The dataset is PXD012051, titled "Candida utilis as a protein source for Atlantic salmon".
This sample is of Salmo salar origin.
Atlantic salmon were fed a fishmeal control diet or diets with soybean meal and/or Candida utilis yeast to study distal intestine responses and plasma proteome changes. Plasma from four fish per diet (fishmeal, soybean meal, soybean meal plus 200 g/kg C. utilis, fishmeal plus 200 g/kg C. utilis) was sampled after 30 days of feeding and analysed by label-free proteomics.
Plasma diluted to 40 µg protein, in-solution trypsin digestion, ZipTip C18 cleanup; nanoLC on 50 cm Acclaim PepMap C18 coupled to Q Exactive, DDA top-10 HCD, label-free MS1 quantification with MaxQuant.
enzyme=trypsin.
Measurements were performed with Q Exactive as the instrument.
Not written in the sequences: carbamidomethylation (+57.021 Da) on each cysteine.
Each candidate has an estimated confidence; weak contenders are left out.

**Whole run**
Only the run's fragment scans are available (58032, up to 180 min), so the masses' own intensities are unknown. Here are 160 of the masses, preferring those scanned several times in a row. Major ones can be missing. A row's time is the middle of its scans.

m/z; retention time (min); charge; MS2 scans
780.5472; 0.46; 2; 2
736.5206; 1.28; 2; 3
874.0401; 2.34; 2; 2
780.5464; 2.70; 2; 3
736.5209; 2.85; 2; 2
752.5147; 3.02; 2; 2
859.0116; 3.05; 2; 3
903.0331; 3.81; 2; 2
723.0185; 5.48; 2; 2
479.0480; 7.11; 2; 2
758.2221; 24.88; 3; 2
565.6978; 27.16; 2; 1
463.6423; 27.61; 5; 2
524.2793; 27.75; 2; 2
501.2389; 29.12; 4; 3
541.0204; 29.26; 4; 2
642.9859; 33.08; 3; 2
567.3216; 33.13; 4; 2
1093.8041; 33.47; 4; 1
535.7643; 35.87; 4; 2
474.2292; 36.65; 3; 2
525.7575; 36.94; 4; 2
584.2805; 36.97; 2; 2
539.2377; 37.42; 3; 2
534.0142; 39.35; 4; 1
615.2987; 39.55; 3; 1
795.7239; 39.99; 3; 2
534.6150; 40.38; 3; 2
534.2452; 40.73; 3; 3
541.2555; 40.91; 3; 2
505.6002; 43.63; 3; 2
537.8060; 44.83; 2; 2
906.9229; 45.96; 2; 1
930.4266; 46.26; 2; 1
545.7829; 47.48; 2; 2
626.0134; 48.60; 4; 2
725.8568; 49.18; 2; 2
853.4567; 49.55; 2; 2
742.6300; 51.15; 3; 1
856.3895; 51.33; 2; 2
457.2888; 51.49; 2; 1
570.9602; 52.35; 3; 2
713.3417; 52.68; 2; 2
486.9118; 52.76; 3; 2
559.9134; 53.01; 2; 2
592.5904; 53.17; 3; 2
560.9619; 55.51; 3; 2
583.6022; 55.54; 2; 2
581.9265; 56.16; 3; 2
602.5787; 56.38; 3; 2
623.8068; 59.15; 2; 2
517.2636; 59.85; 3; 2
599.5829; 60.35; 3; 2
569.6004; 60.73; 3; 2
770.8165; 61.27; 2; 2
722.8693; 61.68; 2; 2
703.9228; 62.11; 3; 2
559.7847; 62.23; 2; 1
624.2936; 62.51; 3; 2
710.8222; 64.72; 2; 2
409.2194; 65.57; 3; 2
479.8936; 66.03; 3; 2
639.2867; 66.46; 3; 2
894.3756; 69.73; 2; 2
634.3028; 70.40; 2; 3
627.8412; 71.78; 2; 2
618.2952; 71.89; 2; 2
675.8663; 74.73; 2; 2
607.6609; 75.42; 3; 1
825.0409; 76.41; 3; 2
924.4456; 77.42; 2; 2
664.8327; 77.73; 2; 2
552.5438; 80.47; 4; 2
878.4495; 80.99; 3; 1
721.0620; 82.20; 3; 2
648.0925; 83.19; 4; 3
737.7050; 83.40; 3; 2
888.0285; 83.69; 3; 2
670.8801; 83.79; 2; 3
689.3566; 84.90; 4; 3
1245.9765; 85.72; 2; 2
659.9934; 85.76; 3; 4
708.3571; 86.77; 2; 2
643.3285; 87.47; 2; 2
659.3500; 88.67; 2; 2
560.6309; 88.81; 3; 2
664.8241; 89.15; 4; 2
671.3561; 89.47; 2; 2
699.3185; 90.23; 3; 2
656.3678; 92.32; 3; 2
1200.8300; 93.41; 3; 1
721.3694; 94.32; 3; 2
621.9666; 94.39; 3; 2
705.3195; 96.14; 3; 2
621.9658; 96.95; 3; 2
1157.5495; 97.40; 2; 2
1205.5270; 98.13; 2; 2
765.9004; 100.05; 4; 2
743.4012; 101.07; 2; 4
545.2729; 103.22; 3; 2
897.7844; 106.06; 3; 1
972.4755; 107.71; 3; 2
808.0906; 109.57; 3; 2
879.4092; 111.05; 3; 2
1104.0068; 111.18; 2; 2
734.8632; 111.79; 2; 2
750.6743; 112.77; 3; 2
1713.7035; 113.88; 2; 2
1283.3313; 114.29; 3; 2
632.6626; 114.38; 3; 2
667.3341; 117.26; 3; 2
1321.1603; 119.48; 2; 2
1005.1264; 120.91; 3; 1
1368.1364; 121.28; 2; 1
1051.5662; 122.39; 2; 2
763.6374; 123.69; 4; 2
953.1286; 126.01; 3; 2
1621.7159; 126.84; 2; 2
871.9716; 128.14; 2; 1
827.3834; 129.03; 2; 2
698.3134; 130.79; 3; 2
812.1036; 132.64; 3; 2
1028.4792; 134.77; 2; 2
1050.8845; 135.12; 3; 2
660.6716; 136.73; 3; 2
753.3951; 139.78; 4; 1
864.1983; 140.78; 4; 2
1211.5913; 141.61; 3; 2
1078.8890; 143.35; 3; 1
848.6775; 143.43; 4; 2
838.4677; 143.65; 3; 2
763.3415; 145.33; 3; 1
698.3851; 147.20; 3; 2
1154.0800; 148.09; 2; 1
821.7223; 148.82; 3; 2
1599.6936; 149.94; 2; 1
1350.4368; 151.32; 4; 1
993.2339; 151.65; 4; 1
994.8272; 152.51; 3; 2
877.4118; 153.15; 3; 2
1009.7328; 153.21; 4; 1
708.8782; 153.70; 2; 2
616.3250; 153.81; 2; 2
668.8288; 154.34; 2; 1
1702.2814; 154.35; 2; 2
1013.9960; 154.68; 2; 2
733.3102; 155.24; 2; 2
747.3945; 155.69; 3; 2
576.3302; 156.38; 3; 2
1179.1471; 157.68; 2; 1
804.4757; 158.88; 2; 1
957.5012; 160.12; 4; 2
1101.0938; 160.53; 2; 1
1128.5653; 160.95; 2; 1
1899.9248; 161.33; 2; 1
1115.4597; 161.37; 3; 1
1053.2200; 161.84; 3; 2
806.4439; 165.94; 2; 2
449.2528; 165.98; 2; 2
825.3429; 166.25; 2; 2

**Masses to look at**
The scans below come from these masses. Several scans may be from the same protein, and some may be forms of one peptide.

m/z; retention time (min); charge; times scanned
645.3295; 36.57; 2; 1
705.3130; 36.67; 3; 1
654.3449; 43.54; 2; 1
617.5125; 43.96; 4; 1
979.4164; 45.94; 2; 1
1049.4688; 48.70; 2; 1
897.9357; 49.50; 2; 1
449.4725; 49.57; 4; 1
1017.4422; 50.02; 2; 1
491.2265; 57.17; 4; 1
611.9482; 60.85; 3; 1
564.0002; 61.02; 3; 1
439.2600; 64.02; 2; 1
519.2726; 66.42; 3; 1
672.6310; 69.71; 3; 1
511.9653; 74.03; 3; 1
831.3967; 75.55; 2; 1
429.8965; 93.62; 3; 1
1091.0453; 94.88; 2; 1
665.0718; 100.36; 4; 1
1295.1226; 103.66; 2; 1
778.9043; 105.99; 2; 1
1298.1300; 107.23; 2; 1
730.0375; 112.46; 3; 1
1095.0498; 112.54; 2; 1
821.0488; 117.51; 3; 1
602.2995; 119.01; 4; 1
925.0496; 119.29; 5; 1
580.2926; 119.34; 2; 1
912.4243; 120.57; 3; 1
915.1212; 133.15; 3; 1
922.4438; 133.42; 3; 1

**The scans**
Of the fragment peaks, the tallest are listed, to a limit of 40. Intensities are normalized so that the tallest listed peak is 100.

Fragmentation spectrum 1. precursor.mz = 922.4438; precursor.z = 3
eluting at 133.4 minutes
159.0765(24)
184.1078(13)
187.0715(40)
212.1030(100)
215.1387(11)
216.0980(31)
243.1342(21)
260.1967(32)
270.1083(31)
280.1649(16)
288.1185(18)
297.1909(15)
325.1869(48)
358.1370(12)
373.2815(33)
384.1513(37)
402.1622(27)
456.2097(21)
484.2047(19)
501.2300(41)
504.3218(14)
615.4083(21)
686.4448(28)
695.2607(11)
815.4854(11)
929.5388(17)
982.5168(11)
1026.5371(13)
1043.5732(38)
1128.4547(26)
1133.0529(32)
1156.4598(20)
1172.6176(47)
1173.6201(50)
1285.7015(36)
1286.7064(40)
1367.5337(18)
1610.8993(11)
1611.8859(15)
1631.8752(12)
Leading candidate: DATNVGDEGGFAPNILENNEALELLK, carrying a sodium ion in place of a proton (+21.982 Da) at an undetermined site (prob. 0.90)
Protein: Beta-enolase (ENO3, B5DGQ7)
Peak assignments: a2 (159.0765); internal-PN-CO (184.1078); b2 (187.0715); internal-PN (212.1030); internal-LE-CO (215.1387); internal-TN (216.0980); internal-LE (243.1342); y2 (260.1967); b3-H2O (270.1083); b3 (288.1185); internal-PNI (325.1869); internal-ENN (358.1370); y3 (373.2815); b4-H2O (384.1513); b4 (402.1622); b5-NH3 (484.2047); b5 (501.2300); y5 (615.4083); y6 (686.4448); b7 (695.2607); y7 (815.4854); y8 (929.5388); y9-NH3 (1026.5371); y9 (1043.5732); a12 (1128.4547); y21²⁺ (1133.0529); b12 (1156.4598); y10 (1172.6176); y10 M+1 (1173.6201); y11 (1285.7015); y11 M+1 (1286.7064)

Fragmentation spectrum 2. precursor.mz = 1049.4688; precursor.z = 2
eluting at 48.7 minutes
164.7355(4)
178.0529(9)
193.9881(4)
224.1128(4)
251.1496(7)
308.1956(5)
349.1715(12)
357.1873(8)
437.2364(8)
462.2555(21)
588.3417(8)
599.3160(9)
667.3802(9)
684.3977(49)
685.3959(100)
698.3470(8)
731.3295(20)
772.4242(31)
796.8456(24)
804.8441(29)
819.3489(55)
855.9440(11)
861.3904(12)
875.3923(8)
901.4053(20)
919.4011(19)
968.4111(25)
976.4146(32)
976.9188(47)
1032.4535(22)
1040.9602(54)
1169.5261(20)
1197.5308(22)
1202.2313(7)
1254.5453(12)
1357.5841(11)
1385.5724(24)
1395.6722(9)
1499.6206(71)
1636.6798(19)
Leading candidate: RAETGSESFTMGMNHLSDK (prob. 0.99)
Protein: Cystein proteinase inhibitor protein salarin (salarin, Q70SU8)
Peak assignments: internal-HL (251.1496); y3 (349.1715); b3 (357.1873); y4 (462.2555); y5 (599.3160); b7 (731.3295); b16²⁺ (875.3923); y8 (901.4053); b18²⁺ (976.4146); b18²⁺ M+1 (976.9188); y9 (1032.4535); precursor-NH3²⁺ (1040.9602); a11 (1169.5261); b11 (1197.5308); b12 (1254.5453); a13 (1357.5841); b13 (1385.5724); b14 (1499.6206); b15 (1636.6798)

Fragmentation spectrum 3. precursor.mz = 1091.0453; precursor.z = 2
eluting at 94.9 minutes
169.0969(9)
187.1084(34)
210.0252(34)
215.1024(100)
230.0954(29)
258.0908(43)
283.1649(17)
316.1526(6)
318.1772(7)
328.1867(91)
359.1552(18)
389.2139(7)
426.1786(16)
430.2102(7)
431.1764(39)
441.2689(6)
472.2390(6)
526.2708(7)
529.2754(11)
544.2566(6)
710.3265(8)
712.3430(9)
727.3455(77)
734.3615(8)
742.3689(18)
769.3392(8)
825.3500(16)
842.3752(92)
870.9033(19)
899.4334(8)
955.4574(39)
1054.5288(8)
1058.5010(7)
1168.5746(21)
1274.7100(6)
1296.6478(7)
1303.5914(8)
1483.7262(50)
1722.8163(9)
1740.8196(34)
Leading candidate: DVILPCPAFNVIN[Deamidated]GGSHAGNK (prob. 0.99)
Protein: Beta-enolase (ENO3, B5DGQ7)
Peak assignments: internal-PA (169.0969); a2 (187.1084); b2 (215.1024); internal-PC-CO (230.0954); internal-PC (258.0908); y3 (318.1772); b3 (328.1867); y4 (389.2139); internal-PCPA (426.1786); internal-PAFN (430.2102); b4 (441.2689); y5 (526.2708); internal-PAFNV (529.2754); y8-NH3 (710.3265); y8 (727.3455); y15²⁺ (742.3689); y9-NH3 (825.3500); y9 (842.3752); y17²⁺ (870.9033); y10 (955.4574); y11 (1054.5288); y12 (1168.5746); y15 (1483.7262); y17-H2O (1722.8163); y17 (1740.8196)

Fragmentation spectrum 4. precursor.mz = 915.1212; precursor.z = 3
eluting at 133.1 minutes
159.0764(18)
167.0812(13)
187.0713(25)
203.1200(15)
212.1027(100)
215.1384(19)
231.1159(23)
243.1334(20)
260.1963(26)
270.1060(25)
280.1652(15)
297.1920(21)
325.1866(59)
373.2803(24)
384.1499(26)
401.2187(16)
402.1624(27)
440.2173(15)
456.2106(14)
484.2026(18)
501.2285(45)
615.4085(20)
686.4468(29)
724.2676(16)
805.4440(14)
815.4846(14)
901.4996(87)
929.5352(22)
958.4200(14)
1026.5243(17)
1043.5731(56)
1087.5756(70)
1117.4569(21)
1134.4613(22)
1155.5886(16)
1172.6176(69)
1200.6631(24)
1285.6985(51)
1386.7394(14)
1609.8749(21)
Compared with scan 1, this peptide measures about 21.97 Da lighter. Shared peaks include scan 1's y3, y5, y6, y7, y8, y9, y10 and y11.
Leading candidate: DATNVGDEGGFAPNILENNEALELLK (prob. 0.99)
Protein: Beta-enolase (ENO3, B5DGQ7)
Peak assignments: a2 (159.0764); b2 (187.0713); internal-PN (212.1027); internal-LE-CO (215.1384); internal-LE (243.1334); y2 (260.1963); b3-H2O (270.1060); internal-PNI (325.1866); y3 (373.2803); b4-H2O (384.1499); b4 (402.1624); b5-NH3 (484.2026); b5 (501.2285); y5 (615.4085); y6 (686.4468); y14²⁺ (805.4440); y7 (815.4846); y8 (929.5352); y9 (1043.5731); b12 (1134.4613); y10-NH3 (1155.5886); y10 (1172.6176); y11 (1285.6985); y14 (1609.8749)

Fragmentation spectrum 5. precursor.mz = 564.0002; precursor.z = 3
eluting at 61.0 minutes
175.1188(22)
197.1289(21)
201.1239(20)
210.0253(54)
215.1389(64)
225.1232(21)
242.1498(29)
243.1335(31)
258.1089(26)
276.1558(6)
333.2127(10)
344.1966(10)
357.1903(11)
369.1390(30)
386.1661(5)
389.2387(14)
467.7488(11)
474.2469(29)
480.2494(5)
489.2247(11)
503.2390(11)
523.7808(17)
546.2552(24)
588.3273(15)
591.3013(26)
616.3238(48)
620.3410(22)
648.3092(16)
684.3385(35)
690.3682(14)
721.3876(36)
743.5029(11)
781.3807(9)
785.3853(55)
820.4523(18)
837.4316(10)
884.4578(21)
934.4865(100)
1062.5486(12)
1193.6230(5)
Leading candidate: RNTMLPPHVILAVTK (prob. 0.90)
Protein: Albumin 2-like (LOC106570911, A0A1S3M7K5)
Peak assignments: y4-NH3²⁺ (201.1239); b6²⁺ (357.1903); b8²⁺ (474.2469); b4 (503.2390); b9²⁺ (523.7808); a5 (588.3273); b5 (616.3238); y7 (743.5029)

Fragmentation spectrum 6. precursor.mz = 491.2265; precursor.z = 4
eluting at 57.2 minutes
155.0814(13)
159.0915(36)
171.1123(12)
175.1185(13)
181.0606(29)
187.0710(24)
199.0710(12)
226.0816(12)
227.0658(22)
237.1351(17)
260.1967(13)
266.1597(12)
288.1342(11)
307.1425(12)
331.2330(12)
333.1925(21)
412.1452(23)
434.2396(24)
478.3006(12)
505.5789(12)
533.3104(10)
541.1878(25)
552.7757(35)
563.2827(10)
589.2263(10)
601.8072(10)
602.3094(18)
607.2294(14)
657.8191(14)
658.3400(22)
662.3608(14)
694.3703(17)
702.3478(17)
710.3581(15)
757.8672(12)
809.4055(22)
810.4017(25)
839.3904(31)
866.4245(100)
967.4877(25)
Leading candidate: QDGEEAEVHKEFETWK (prob. 0.99)
Protein: Cystein proteinase inhibitor protein salarin (salarin, Q70SU8)
Peak assignments: immonium W (159.0915); internal-GE (187.0710); b2-H2O (226.0816); b2-NH3 (227.0658); internal-VH (237.1351); internal-HK (266.1597); internal-TW (288.1342); y2 (333.1925); b4-H2O (412.1452); y3 (434.2396); b5-H2O (541.1878); y8²⁺ (552.7757); y4 (563.2827); y9²⁺ (602.3094); y10-H2O²⁺ (657.8191); y11²⁺ (702.3478); y5 (710.3581); y12-H2O²⁺ (757.8672); y6 (839.3904); y7 (967.4877)

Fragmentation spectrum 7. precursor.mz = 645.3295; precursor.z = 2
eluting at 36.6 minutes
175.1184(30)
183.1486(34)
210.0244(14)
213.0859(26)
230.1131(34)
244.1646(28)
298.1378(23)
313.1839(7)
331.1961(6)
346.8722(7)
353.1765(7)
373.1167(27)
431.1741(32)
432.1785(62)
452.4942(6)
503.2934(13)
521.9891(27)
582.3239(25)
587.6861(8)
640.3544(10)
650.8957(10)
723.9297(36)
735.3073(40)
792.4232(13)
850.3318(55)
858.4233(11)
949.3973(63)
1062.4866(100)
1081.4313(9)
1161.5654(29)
Leading candidate: KVLVDEVCGDR (prob. 0.99)
Protein: Albumin 2-like (LOC106570911, A0A1S3M7K5)
Peak assignments: y1 (175.1184); y6 (735.3073); y7 (850.3318); y8 (949.3973); y9 (1062.4866); y10 (1161.5654)

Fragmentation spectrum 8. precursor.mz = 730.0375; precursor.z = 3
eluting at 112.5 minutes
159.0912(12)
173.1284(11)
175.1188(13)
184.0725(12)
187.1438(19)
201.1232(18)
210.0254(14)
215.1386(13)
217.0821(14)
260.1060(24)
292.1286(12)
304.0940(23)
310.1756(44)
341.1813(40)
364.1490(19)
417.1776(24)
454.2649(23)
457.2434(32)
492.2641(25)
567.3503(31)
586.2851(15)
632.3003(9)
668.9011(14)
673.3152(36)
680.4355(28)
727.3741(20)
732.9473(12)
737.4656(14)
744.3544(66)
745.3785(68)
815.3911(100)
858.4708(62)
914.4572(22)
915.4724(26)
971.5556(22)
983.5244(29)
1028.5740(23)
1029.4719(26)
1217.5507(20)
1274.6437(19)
Leading candidate: AGYPDKIIIGMDVAASEFYK (prob. 0.99)
Protein: Beta-enolase (ENO3, B5DGQ7)
Peak assignments: internal-SE (217.0821); b3 (292.1286); internal-GMD (304.0940); y2 (310.1756); internal-PDK (341.1813); internal-SEF (364.1490); internal-IGMD (417.1776); internal-PDKI (454.2649); y3 (457.2434); internal-PDKII (567.3503); y4 (586.2851); b6 (632.3003); y5 (673.3152); internal-PDKIII (680.4355); b7-H2O (727.3741); y6 (744.3544); b7 (745.3785); y7 (815.3911); b8 (858.4708); y8 (914.4572); b9 (971.5556); b10 (1028.5740); y11 (1217.5507); b12 (1274.6437)

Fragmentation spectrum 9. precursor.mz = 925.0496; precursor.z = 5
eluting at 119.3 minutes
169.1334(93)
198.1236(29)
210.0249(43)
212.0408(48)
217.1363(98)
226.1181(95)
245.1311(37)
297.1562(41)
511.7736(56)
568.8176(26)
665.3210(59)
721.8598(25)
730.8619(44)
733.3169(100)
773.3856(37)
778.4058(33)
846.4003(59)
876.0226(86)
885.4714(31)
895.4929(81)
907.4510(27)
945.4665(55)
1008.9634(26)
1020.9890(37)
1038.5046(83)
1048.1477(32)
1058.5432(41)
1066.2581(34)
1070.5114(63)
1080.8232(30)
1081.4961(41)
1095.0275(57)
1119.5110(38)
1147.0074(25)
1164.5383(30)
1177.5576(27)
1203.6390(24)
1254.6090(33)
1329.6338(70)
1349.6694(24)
Leading candidate: IMPQASFLQLHIVSETVADVFHDCCKDQPGHLVLPCAEEK at M+2 (prob. 0.80)
Protein: Albumin 2-like (LOC106570911, A0A1S3M7K5), if the peptide is right
Peak assignments: a2 (217.1363); b2 (245.1311); internal-PQA (297.1562); y13-NH3²⁺ (730.8619); y6 (733.3169); y7 (846.4003); y8 (945.4665); b27³⁺ (1048.1477); y9 (1058.5432); y28³⁺ (1080.8232); y19²⁺ (1147.0074); y12 (1349.6694)

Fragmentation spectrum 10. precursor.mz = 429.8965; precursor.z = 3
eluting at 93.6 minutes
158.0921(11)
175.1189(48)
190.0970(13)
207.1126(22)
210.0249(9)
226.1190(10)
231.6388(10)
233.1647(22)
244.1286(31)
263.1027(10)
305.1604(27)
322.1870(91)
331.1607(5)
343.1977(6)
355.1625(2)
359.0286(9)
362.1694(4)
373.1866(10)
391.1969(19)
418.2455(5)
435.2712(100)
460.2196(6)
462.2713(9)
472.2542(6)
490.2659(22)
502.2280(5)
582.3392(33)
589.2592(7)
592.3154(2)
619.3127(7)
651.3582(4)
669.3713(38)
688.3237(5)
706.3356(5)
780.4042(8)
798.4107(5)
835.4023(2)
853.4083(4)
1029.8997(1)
Leading candidate: KDFVESFIFR (prob. 0.99)
Protein: Albumin 2-like (LOC106570911, A0A1S3M7K5)
Peak assignments: y1-NH3 (158.0921); y1 (175.1189); b2-H2O (226.1190); b2 (244.1286); internal-DF (263.1027); y2-NH3 (305.1604); y2 (322.1870); internal-DFV (362.1694); b3-H2O (373.1866); b3 (391.1969); y3-NH3 (418.2455); y3 (435.2712); a4 (462.2713); b4-H2O (472.2542); b4 (490.2659); y4 (582.3392); b5 (619.3127); y5-H2O (651.3582); y5 (669.3713); b6-H2O (688.3237); b6 (706.3356); y6-H2O (780.4042); y6 (798.4107); b7-H2O (835.4023); b7 (853.4083)

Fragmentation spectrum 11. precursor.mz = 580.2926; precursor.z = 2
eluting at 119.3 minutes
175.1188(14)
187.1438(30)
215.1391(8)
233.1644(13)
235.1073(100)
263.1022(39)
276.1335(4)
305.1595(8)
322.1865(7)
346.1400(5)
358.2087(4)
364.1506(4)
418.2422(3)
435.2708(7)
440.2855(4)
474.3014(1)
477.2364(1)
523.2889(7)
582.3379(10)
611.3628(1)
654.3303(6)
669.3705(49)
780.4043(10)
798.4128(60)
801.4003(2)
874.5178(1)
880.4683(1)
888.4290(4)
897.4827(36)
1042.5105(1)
Compared with scan 10, this peptide measures about 128.10 Da lighter. Recurring here: that scan's y1, y2, y3, y4, y5 and y6. Shifted by that mass: scan 10's b3 to 263.1022 (b2 here).
Leading candidate: DFVESFIFR (prob. 0.99)
Protein: Albumin 2-like (LOC106570911, A0A1S3M7K5)
Peak assignments: y1 (175.1188); a2 (235.1073); b2 (263.1022); y2-NH3 (305.1595); y2 (322.1865); internal-ESF-H2O (346.1400); internal-ESF (364.1506); y3-NH3 (418.2422); y3 (435.2708); internal-ESFI (477.2364); y4 (582.3379); y5 (669.3705); y6-H2O (780.4043); y6 (798.4128); y7 (897.4827)

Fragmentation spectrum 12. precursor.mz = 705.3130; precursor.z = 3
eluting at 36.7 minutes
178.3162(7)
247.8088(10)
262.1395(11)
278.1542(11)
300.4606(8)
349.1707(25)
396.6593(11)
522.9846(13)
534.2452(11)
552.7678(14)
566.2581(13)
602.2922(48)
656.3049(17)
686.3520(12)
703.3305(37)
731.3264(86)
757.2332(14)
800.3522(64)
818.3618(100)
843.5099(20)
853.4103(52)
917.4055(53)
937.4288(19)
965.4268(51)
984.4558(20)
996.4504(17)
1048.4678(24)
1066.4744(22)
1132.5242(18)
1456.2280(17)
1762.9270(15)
Relative to scan 2, this peptide measures about 15.99 Da heavier. Shared peaks include scan 2's b7 and y3. Shifted by that mass: scan 2's y8 to 917.4055, y9 to 1048.4678.
Leading candidate: RAETGSESFTMGM[Oxidation]NHLSDK (prob. 0.95)
Protein: Cystein proteinase inhibitor protein salarin (salarin, Q70SU8)
Peak assignments: y2 (262.1395); y3 (349.1707); y10-H2O²⁺ (566.2581); b6 (602.2922); a7 (703.3305); b7 (731.3264); y14²⁺ (800.3522); b8 (818.3618); y8-CH4SO (853.4103); y8 (917.4055); a9 (937.4288); b9 (965.4268); y9-CH4SO (984.4558); y9 (1048.4678); b10 (1066.4744)

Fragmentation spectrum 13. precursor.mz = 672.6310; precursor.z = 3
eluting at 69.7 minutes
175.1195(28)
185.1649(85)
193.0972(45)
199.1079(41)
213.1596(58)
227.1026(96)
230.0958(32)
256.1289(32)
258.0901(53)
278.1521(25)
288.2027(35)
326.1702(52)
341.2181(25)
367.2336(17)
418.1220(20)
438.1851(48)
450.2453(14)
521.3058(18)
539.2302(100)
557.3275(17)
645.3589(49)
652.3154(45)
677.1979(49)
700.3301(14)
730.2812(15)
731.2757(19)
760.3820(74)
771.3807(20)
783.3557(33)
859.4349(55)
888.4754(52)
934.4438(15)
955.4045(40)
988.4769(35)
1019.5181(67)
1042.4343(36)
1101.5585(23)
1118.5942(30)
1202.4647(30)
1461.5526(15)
Leading candidate: IVATTAPCCSGDMITCMK (prob. 0.99)
Protein: Albumin 2-like (LOC106570911, A0A1S3M7K5)
Peak assignments: a2 (185.1649); b2 (213.1596); y2 (278.1521); b4-H2O (367.2336); internal-PCC (418.1220); y3 (438.1851); y4 (539.2302); b6 (557.3275); y5 (652.3154); internal-PCCSGD (677.1979); y12²⁺ (730.2812); y6 (783.3557); y8 (955.4045); y9 (1042.4343); y10 (1202.4647)

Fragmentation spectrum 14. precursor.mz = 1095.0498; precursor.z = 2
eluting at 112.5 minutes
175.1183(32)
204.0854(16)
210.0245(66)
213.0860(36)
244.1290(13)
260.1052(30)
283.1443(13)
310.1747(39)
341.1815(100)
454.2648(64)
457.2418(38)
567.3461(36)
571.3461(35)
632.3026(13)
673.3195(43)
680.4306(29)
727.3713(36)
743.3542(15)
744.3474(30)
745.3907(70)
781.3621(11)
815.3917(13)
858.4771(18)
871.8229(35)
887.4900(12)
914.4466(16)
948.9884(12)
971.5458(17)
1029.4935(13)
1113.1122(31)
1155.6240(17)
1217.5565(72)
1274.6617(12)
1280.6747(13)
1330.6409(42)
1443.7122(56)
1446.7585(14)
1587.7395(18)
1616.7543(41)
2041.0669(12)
Leading candidate: AGYPDKIIIGMDVAASEFYK at M+1 (prob. 0.99)
Protein: Beta-enolase (ENO3, B5DGQ7)
Peak assignments: internal-PD (213.0860); internal-DK (244.1290); y2 (310.1747); internal-PDK (341.1815); internal-PDKI (454.2648); y3 (457.2418); internal-PDKII (567.3461); b6 (632.3026); y5 (673.3195); internal-PDKIII (680.4306); b7-H2O (727.3713); y6 (744.3474); b7 (745.3907); y7 (815.3917); b8 (858.4771); y8 (914.4466); y17²⁺ (948.9884); b9 (971.5458); y9 (1029.4935); y11 (1217.5565); b12 (1274.6617); y12 (1330.6409); y13 (1443.7122)

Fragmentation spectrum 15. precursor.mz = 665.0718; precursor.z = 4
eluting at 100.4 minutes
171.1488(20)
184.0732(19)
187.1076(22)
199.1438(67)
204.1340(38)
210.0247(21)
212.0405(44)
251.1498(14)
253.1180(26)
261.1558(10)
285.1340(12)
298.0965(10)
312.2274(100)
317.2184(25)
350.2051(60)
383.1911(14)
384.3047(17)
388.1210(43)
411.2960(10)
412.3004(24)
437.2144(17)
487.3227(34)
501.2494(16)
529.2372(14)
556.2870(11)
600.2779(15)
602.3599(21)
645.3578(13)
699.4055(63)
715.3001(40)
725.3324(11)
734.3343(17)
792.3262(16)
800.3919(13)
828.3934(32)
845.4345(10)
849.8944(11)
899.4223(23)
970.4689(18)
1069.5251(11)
Leading candidate: YDLHADIAAVCHTFTENPDVALGK (prob. 0.99)
Protein: Albumin 2-like (LOC106570911, A0A1S3M7K5)
Peak assignments: y2-NH3 (187.1076); y2 (204.1340); internal-LH (251.1498); internal-CH (298.0965); y3 (317.2184); y7²⁺ (350.2051); internal-PDVA (383.1911); internal-DLHA (437.2144); y5 (487.3227); b4 (529.2372); b5 (600.2779); y6 (602.3599); y7 (699.4055); b6 (715.3001); b13-H2O²⁺ (725.3324); b13²⁺ (734.3343); a7 (800.3919); b7 (828.3934); b8 (899.4223); b9 (970.4689); b10 (1069.5251)

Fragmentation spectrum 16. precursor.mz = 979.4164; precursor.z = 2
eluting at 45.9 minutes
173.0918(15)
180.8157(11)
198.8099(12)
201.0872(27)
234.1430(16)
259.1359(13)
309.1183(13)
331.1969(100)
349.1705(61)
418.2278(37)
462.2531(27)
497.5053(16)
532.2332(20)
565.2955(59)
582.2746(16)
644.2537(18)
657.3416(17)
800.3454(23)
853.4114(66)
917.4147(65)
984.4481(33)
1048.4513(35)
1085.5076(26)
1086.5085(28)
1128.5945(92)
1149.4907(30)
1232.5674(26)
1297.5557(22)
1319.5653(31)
Compared with scan 12, the neutral mass is about 156.10 Da lighter. Shared peaks include scan 12's y3, y8, y9 and y14²⁺.
Leading candidate: AETGSESFTMGM[Oxidation]NHLSDK (prob. 0.90)
Protein: Cystein proteinase inhibitor protein salarin (salarin, Q70SU8)
Peak assignments: a2 (173.0918); b2 (201.0872); y3 (349.1705); y4 (462.2531); b7-H2O (644.2537); y14²⁺ (800.3454); y8-CH4SO (853.4114); y8 (917.4147); y9-CH4SO (984.4481); y9 (1048.4513); y10-CH4SO (1085.5076); y10-CH4SO M+1 (1086.5085); y10 (1149.4907); y11-CH4SO (1232.5674)

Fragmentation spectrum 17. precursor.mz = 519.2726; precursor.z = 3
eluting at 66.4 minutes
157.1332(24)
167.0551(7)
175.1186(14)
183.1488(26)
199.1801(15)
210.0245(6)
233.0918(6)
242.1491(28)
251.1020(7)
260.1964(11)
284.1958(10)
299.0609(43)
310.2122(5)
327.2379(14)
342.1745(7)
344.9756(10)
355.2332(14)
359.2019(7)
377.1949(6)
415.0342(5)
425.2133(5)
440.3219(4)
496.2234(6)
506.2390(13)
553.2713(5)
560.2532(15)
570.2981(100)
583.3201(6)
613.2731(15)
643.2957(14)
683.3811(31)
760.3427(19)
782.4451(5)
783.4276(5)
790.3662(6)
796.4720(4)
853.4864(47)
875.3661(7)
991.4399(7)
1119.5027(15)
Leading candidate: ILPIGASNFHEAMR (prob. 0.99)
Protein: Beta-enolase (ENO3, B5DGQ7)
Peak assignments: y1 (175.1186); a2 (199.1801); y3 (377.1949); y8²⁺ (496.2234); y4 (506.2390); y10²⁺ (560.2532); y5 (643.2957); y6 (790.3662); y8 (991.4399); y10 (1119.5027)

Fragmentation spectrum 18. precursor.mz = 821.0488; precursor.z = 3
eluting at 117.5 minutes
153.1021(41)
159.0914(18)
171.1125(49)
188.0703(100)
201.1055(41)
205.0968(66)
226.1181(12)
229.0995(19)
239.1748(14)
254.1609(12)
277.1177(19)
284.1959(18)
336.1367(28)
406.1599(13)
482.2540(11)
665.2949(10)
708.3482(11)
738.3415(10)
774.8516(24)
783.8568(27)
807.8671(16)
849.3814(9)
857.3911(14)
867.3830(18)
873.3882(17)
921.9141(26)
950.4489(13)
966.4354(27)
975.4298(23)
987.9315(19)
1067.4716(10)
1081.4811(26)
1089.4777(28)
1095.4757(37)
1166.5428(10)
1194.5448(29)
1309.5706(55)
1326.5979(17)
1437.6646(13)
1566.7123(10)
Leading candidate: GLLPMPRPEEEEVDKEFEMW (prob. 0.90)
Protein: Cystein proteinase inhibitor protein salarin (salarin, Q70SU8)
Peak assignments: b2-H2O (153.1021); immonium W (159.0914); b2 (171.1125); y1 (205.0968); b3 (284.1959); y2 (336.1367); internal-EFE (406.1599); internal-PMPR (482.2540); internal-PMPRPE (708.3482); internal-PRPEEE (738.3415); y15²⁺ (975.4298); y17²⁺ (1089.4777)

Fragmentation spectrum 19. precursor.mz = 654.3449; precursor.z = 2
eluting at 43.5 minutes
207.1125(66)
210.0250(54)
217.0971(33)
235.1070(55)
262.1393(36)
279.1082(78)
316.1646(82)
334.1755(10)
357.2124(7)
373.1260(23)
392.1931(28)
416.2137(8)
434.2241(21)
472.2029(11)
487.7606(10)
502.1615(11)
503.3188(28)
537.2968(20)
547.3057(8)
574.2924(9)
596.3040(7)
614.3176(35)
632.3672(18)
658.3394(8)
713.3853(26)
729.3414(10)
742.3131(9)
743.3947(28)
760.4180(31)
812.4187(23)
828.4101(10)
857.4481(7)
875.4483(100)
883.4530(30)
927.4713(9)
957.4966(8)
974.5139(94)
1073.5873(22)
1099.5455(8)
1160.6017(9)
Leading candidate: FSVVDQEKIDK (prob. 0.99)
Protein: a variant or close relative of Beta-enolase (ENO3, B5DGQ7)
Peak assignments: a2 (207.1125); b2-H2O (217.0971); b2 (235.1070); y2 (262.1393); b3-H2O (316.1646); b3 (334.1755); y3-H2O (357.2124); internal-VDQE (472.2029); y8²⁺ (487.7606); y4 (503.3188); y9²⁺ (537.2968); y5 (632.3672); y6-NH3 (743.3947); y6 (760.4180); y7 (875.4483); y8-NH3 (957.4966); y8 (974.5139); y9 (1073.5873); y10 (1160.6017)

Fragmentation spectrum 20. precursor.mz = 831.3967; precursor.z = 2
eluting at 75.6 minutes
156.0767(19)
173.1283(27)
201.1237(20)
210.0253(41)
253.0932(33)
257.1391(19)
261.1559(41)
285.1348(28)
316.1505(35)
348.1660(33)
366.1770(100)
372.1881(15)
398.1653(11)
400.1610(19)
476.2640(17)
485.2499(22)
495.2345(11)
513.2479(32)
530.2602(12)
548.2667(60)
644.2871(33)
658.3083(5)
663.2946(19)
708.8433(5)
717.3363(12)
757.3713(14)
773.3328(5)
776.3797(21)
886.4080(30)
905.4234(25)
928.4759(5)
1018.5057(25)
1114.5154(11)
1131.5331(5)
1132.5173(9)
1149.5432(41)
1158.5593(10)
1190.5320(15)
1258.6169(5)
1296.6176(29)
Leading candidate: IDHFMLELDGTENK (prob. 0.99)
Protein: Beta-enolase (ENO3, B5DGQ7)
Peak assignments: a2 (201.1237); internal-DH (253.0932); internal-HF-CO (257.1391); y2 (261.1559); internal-HF (285.1348); b3-H2O (348.1660); b3 (366.1770); y3-H2O (372.1881); internal-DHF (400.1610); a4 (485.2499); b4-H2O (495.2345); b4 (513.2479); y5-H2O (530.2602); y5 (548.2667); b5 (644.2871); y6 (663.2946); y12²⁺ (717.3363); b6 (757.3713); y7 (776.3797); b7 (886.4080); y8 (905.4234); y9 (1018.5057); b9 (1114.5154); y10-H2O (1131.5331); y10-NH3 (1132.5173); y10 (1149.5432); y11 (1296.6176)

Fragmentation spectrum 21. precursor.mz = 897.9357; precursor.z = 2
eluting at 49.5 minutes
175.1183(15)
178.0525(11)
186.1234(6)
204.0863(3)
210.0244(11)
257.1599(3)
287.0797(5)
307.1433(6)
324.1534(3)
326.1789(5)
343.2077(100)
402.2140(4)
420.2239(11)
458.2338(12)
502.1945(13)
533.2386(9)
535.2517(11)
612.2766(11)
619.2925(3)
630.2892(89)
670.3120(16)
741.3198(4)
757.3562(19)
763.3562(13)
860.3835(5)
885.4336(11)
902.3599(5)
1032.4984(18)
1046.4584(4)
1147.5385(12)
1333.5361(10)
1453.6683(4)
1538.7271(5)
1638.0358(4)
Leading candidate: AGKYDLDFKSPDDPAR (prob. 0.99)
Protein: Beta-enolase (ENO3, B5DGQ7)
Peak assignments: y1 (175.1183); internal-GK (186.1234); b3 (257.1599); y3-NH3 (326.1789); y3 (343.2077); b4-H2O (402.2140); b4 (420.2239); y4 (458.2338); b5 (535.2517); y6 (670.3120); y7 (757.3562); b7 (763.3562); y8 (885.4336); y9 (1032.4984); y10 (1147.5385); y13 (1538.7271)

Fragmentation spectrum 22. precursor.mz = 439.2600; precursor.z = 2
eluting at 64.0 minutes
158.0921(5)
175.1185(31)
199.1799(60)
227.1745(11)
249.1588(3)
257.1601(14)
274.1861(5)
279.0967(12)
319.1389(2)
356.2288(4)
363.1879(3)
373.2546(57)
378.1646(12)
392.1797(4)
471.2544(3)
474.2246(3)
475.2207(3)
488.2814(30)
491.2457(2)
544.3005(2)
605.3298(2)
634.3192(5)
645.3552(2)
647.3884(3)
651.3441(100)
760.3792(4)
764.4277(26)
Leading candidate: LLYDVVR (prob. 0.99)
Protein: Albumin 2-like (LOC106570911, A0A1S3M7K5)
Peak assignments: y1-NH3 (158.0921); y1 (175.1185); a2 (199.1799); b2 (227.1745); y2-NH3 (257.1601); y2 (274.1861); internal-YD (279.0967); y3-NH3 (356.2288); y3 (373.2546); internal-YDV (378.1646); internal-LYD (392.1797); y4-NH3 (471.2544); y4 (488.2814); internal-LYDV (491.2457); y5-NH3 (634.3192); y5 (651.3441); y6 (764.4277)

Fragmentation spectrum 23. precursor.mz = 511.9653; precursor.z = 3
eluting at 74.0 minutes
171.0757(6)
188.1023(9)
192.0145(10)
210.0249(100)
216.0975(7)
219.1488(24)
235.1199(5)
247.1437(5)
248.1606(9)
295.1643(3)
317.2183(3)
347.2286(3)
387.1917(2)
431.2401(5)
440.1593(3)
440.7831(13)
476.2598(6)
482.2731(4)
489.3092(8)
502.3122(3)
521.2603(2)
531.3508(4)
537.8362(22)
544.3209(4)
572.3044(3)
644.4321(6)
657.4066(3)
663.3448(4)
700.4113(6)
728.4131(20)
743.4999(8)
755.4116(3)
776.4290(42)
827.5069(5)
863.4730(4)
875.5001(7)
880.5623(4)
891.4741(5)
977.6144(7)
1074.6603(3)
Leading candidate: NTMLPPHVILAVTK (prob. 0.99)
Protein: Albumin 2-like (LOC106570911, A0A1S3M7K5)
Peak assignments: a2 (188.1023); b2 (216.0975); y2 (248.1606); y3 (347.2286); b7-H2O²⁺ (387.1917); internal-PPHV (431.2401); y8²⁺ (440.7831); y9²⁺ (489.3092); y5 (531.3508); y10²⁺ (537.8362); internal-PPHVI (544.3209); y6 (644.4321); internal-PPHVIL (657.4066); y7 (743.4999); y8 (880.5623); y9 (977.6144); y10 (1074.6603)
Apparently also in the isolation window: FVVRPEYI/2 at m/z 511.79, with b2 (247.1437); y2 (295.1643); b4 (502.3122); y4 (521.2603); b6 (728.4131); y6 (776.4290); y7 (875.5001); b7 (891.4741)

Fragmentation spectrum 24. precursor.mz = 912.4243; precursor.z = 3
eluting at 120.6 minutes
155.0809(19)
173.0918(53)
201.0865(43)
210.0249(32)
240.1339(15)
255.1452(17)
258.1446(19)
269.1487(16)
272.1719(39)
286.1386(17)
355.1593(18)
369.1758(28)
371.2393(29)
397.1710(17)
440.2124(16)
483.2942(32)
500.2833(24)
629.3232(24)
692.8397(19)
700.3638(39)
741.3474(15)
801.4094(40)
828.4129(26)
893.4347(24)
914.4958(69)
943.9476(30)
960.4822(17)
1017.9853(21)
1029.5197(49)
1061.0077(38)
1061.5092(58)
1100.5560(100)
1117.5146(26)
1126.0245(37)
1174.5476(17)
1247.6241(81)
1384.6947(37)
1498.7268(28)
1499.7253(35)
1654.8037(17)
Leading candidate: AEN[Deamidated]GLESFTMGVNHFADLTAEEVPR (prob. 0.35); alternatively AENGLESFTMGVN[Deamidated]HFADLTAEEVPR (prob. 0.10)
Protein: Cystein proteinase inhibitor protein salarin (salarin, Q70SU8), if the peptide is right
Peak assignments, assuming the first: a2 (173.0918); b2 (201.0865); y2-NH3 (255.1452); y2 (272.1719); internal-N[Deamidated]GL (286.1386); y3 (371.2393); y4 (500.2833); y5 (629.3232); y12²⁺ (692.8397); y6 (700.3638); y13-NH3²⁺ (741.3474); y7 (801.4094); y16²⁺ (893.4347); y8 (914.4958); y17²⁺ (943.9476); y9 (1029.5197); y19²⁺ (1061.0077); y19²⁺ M+1 (1061.5092); y10 (1100.5560); y11 (1247.6241); y12 (1384.6947); y13 (1498.7268); y13 M+1 (1499.7253); y15 (1654.8037)

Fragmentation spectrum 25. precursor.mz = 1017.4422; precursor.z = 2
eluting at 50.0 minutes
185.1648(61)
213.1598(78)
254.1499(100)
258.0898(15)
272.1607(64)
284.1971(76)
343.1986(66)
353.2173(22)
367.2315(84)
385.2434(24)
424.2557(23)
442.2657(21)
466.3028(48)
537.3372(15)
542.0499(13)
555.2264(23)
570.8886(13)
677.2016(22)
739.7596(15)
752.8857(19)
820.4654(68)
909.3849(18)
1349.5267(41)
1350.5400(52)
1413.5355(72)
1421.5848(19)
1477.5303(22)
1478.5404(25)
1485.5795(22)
Leading candidate: IVATTAPCCSGDMITCM[Oxidation]K at M+2 (prob. 0.60)
Protein: Albumin 2-like (LOC106570911, A0A1S3M7K5), if the peptide is right
Peak assignments: a2 (185.1648); b2 (213.1598); internal-VAT-H2O (254.1499); internal-VAT (272.1607); b3 (284.1971); b4-H2O (367.2315); b4 (385.2434); y4 (555.2264); internal-PCCSGD (677.2016)

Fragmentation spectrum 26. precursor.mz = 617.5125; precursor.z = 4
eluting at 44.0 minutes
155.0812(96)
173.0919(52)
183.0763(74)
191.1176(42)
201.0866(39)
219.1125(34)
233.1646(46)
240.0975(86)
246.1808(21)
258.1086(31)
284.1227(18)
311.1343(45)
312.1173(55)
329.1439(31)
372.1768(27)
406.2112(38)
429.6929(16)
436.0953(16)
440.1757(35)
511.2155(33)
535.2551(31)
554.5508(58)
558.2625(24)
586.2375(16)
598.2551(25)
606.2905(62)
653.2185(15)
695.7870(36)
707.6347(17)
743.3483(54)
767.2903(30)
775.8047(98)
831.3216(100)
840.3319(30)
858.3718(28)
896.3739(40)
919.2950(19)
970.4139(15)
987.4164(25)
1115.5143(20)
Leading candidate: EAEQAFLQCCDKEDHAECVK (prob. 0.99)
Protein: Albumin 2-like (LOC106570911, A0A1S3M7K5)
Peak assignments: a2 (173.0919); b2-H2O (183.0763); internal-AF-CO (191.1176); b2 (201.0866); internal-AF (219.1125); internal-EQ-H2O (240.0975); y2 (246.1808); internal-EQ (258.1086); internal-AEQ-H2O (311.1343); b3-H2O (312.1173); internal-AEQ (329.1439); y6²⁺ (372.1768); y3 (406.2112); y7²⁺ (429.6929); internal-CCD (436.0953); b4-H2O (440.1757); b5-H2O (511.2155); y4 (535.2551); y9²⁺ (558.2625); y5 (606.2905); y11²⁺ (695.7870); y6 (743.3483); y12-NH3²⁺ (767.2903); y12²⁺ (775.8047); y13-NH3²⁺ (831.3216); y7 (858.3718); y14²⁺ (896.3739); y8 (987.4164); y9 (1115.5143)

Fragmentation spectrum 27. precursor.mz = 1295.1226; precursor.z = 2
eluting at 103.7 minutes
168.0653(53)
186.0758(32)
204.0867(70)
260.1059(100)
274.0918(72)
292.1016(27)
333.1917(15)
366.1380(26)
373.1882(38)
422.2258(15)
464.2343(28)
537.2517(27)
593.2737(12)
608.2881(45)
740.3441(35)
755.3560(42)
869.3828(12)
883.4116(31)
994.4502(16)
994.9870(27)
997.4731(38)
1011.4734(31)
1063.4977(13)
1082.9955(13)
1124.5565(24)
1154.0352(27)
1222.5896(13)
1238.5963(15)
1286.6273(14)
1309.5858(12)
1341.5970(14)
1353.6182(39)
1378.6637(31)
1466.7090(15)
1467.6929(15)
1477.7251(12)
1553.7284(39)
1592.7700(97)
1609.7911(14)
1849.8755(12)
Leading candidate: GLLPMPRPEEEEVDKEFEMWK (prob. 0.90)
Protein: Cystein proteinase inhibitor protein salarin (salarin, Q70SU8)
Peak assignments: y2 (333.1917); y3 (464.2343); y4 (593.2737); y5 (740.3441); y6 (869.3828); y7 (997.4731); b18²⁺ (1063.4977); precursor-NH3²⁺ (1286.6273); b12 (1378.6637); b13 (1477.7251); b14 (1592.7700); b16 (1849.8755)

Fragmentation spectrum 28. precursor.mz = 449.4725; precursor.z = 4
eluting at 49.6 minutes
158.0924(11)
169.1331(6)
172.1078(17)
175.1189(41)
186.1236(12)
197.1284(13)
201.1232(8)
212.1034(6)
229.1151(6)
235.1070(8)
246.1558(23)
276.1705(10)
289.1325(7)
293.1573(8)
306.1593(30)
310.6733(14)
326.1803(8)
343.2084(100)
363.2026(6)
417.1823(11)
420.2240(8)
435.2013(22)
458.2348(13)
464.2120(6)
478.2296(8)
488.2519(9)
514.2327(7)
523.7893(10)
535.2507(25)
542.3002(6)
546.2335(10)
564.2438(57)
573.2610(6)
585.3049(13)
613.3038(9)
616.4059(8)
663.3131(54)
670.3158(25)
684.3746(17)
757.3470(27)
Same neutral mass as scan 21, at another charge and at about the same time. The peaks in common include scan 21's b4, b5, y1, y3, y4, y6 and y7.
Leading candidate: AGKYDLDFKSPDDPAR (prob. 0.99)
Protein: Beta-enolase (ENO3, B5DGQ7)
Peak assignments: y1-NH3 (158.0924); y3²⁺ (172.1078); y1 (175.1189); internal-GK (186.1236); y2 (246.1558); internal-FK (276.1705); y3-NH3 (326.1803); y3 (343.2084); internal-FKS (363.2026); b4 (420.2240); y4 (458.2348); internal-GKYD (464.2120); internal-DFKS (478.2296); b5 (535.2507); y5 (573.2610); y6 (670.3158); y7 (757.3470)
Apparently also in the isolation window: VKMEPVVEEMR/3 at m/z 449.56, with y2 (306.1593); y3 (435.2013); b4 (488.2519); y4 (564.2438); b5 (585.3049); y5 (663.3131); b6 (684.3746)

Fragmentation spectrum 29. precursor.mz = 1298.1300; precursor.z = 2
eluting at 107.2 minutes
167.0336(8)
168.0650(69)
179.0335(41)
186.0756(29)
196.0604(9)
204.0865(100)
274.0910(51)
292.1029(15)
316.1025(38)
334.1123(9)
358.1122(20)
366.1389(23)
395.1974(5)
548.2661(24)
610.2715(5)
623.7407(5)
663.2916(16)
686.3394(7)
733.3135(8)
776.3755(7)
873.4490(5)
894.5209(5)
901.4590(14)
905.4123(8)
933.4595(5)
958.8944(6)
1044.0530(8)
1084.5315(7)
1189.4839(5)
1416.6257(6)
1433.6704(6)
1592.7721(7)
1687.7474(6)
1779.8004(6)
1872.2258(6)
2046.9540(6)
Leading candidate: FSVVDQEKIDHFMLELDGTENK at M+1 (prob. 0.90)
Protein: Beta-enolase (ENO3, B5DGQ7)
Peak assignments: b5 (548.2661); y6 (663.2916); y7 (776.3755); y8 (905.4123); b8 (933.4595); y12-NH3 (1416.6257); y12 (1433.6704); b17 (2046.9540)

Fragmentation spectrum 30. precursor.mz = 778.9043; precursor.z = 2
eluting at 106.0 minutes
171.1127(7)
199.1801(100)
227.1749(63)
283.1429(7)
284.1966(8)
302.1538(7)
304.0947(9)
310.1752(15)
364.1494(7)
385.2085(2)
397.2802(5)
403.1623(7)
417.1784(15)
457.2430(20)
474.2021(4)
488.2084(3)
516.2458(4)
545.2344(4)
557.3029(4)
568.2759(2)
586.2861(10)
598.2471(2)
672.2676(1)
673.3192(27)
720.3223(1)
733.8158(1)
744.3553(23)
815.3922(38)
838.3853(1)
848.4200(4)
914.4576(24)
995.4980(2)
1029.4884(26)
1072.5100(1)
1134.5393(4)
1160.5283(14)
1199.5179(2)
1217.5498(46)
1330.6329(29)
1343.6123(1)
Against scan 8, the neutral mass is about 631.30 Da lighter. Shared peaks include scan 8's y2, y3, y4, y5, y6, y7, y8 and y11. Moved by the same mass: that scan's b8 to 227.1749 (b2 here), b10 to 397.2802 (b4 here).
Leading candidate: IIIGMDVAASEFYK (prob. 0.99)
Protein: Beta-enolase (ENO3, B5DGQ7)
Peak assignments: internal-IG (171.1127); a2 (199.1801); b2 (227.1749); internal-IIG (284.1966); internal-IGM (302.1538); internal-GMD (304.0947); y2 (310.1752); internal-SEF (364.1494); b4 (397.2802); internal-GMDV (403.1623); internal-IGMD (417.1784); y3 (457.2430); y4-H2O (568.2759); y4 (586.2861); y5 (673.3192); y6 (744.3553); y7 (815.3922); y8 (914.4576); y9 (1029.4884); y10 (1160.5283); y11 (1217.5498); y12 (1330.6329)

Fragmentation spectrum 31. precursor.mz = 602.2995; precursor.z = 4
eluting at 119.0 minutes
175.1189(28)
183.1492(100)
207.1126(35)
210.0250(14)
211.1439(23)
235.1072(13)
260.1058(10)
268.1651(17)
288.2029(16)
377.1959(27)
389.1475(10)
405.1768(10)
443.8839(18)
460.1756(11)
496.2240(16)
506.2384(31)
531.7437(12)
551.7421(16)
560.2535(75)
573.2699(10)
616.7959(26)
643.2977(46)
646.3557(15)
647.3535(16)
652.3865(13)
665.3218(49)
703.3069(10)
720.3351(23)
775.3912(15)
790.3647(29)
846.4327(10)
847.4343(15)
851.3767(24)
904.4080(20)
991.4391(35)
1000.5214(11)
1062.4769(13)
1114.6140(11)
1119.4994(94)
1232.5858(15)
Relative to scan 17, this peptide measures about 850.37 Da heavier. The peaks in common include scan 17's y3, y4, y5, y6, y8, y8²⁺, y10 and y10²⁺.
Leading candidate: LAMQEFMILPIGASNFHEAMR (prob. 0.99)
Protein: Beta-enolase (ENO3, B5DGQ7)
Peak assignments: y1 (175.1189); internal-LP-CO (183.1492); internal-LP (211.1439); internal-MQ (260.1058); internal-PIG (268.1651); y3 (377.1959); internal-MQE (389.1475); internal-QEF (405.1768); y12³⁺ (443.8839); y8²⁺ (496.2240); y4 (506.2384); y9²⁺ (531.7437); y10-NH3²⁺ (551.7421); y10²⁺ (560.2535); b5 (573.2699); y11²⁺ (616.7959); y5 (643.2977); y12²⁺ (665.3218); b6-NH3 (703.3069); b6 (720.3351); y6 (790.3647); b7 (851.3767); y7 (904.4080); y8 (991.4391); y9 (1062.4769); y10 (1119.4994); y11 (1232.5858)

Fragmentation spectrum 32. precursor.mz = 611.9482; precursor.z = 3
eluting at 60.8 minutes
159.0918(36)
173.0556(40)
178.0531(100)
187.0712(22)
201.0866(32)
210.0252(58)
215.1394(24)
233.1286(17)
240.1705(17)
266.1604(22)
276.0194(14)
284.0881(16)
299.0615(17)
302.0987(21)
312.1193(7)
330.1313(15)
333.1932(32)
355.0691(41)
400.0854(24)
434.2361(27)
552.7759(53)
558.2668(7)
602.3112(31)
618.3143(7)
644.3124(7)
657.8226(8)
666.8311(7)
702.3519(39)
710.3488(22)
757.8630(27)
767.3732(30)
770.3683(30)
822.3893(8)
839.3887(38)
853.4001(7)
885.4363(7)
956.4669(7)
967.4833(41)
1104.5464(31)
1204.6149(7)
Compared with scan 6, the neutral mass is about 128.05 Da lighter. Recurring here: that scan's y2, y3, y5, y6, y7, y8²⁺, y9²⁺ and y11²⁺.
Leading candidate: DGEEAEVHKEFETWK (prob. 0.99)
Protein: Cystein proteinase inhibitor protein salarin (salarin, Q70SU8)
Peak assignments: immonium W (159.0918); b2 (173.0556); internal-GE (187.0712); internal-EA (201.0866); internal-HK (266.1604); b3-H2O (284.0881); b3 (302.0987); internal-EEA-H2O (312.1193); internal-EEA (330.1313); y2 (333.1932); y3 (434.2361); y8²⁺ (552.7759); y9²⁺ (602.3112); y10-H2O²⁺ (657.8226); y10²⁺ (666.8311); y11²⁺ (702.3519); y5 (710.3488); y12-H2O²⁺ (757.8630); y13-H2O²⁺ (822.3893); y6 (839.3887); y7 (967.4833); y8 (1104.5464)

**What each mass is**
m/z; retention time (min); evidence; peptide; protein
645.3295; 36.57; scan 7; KVLVDEVCGDR; Albumin 2-like (A0A1S3M7K5)
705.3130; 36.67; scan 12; RAETGSESFTMGM[Oxidation]NHLSDK; salarin
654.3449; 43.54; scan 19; FSVVDQEKIDK; a variant or close relative of ENO3
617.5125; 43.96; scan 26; EAEQAFLQCCDKEDHAECVK; Albumin 2-like (A0A1S3M7K5)
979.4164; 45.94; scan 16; AETGSESFTMGM[Oxidation]NHLSDK; salarin
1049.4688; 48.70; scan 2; RAETGSESFTMGMNHLSDK; salarin
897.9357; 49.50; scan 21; AGKYDLDFKSPDDPAR; ENO3
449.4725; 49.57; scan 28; AGKYDLDFKSPDDPAR; ENO3
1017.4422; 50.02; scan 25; IVATTAPCCSGDMITCM[Oxidation]K at M+2 (uncertain); Albumin 2-like (A0A1S3M7K5), if the peptide is right
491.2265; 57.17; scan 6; QDGEEAEVHKEFETWK; salarin
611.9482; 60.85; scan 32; DGEEAEVHKEFETWK; salarin
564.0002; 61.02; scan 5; RNTMLPPHVILAVTK; Albumin 2-like (A0A1S3M7K5)
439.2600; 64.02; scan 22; LLYDVVR; Albumin 2-like (A0A1S3M7K5)
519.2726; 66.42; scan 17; ILPIGASNFHEAMR; ENO3
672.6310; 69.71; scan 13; IVATTAPCCSGDMITCMK; Albumin 2-like (A0A1S3M7K5)
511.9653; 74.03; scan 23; NTMLPPHVILAVTK; Albumin 2-like (A0A1S3M7K5)
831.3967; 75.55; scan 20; IDHFMLELDGTENK; ENO3
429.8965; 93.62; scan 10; KDFVESFIFR; Albumin 2-like (A0A1S3M7K5)
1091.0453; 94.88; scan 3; DVILPCPAFNVIN[Deamidated]GGSHAGNK; ENO3
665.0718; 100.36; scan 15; YDLHADIAAVCHTFTENPDVALGK; Albumin 2-like (A0A1S3M7K5)
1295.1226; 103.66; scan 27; GLLPMPRPEEEEVDKEFEMWK; salarin
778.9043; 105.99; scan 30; IIIGMDVAASEFYK; ENO3
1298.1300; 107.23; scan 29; FSVVDQEKIDHFMLELDGTENK at M+1; ENO3
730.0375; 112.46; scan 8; AGYPDKIIIGMDVAASEFYK; ENO3
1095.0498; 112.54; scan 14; AGYPDKIIIGMDVAASEFYK at M+1; ENO3
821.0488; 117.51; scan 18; GLLPMPRPEEEEVDKEFEMW; salarin
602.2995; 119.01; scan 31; LAMQEFMILPIGASNFHEAMR; ENO3
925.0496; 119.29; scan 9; IMPQASFLQLHIVSETVADVFHDCCKDQPGHLVLPCAEEK at M+2 (uncertain); Albumin 2-like (A0A1S3M7K5), if the peptide is right
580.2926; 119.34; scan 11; DFVESFIFR; Albumin 2-like (A0A1S3M7K5)
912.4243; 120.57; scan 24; AEN[Deamidated]GLESFTMGVNHFADLTAEEVPR (only a guess); salarin, if the peptide is right
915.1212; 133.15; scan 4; DATNVGDEGGFAPNILENNEALELLK; ENO3
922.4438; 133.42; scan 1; DATNVGDEGGFAPNILENNEALELLK + a sodium ion in place of a proton (+21.982 Da) (site open); ENO3

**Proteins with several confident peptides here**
- Scans 1, 3, 4, 8, 14, 17, 19, 20, 21, 28, 29, 30 and 31: 10 peptides of Beta-enolase (ENO3, B5DGQ7) or of its close relatives.
- Scans 2, 6, 12, 16, 18, 27 and 32: 6 peptides of Cystein proteinase inhibitor protein salarin (salarin, Q70SU8). These scans cover residues 97-117, 234-252 and 263-278 of its 342 residues. Scan 24 may belong here too.
- Scans 5, 7, 10, 11, 13, 15, 22, 23 and 26: 9 peptides of Albumin 2-like (LOC106570911, A0A1S3M7K5). These scans cover residues 148-157, 161-175, 256-273, 276-286, 326-349, 372-391 and 551-557 of its 608 residues. Scans 9 and 25 may belong here too.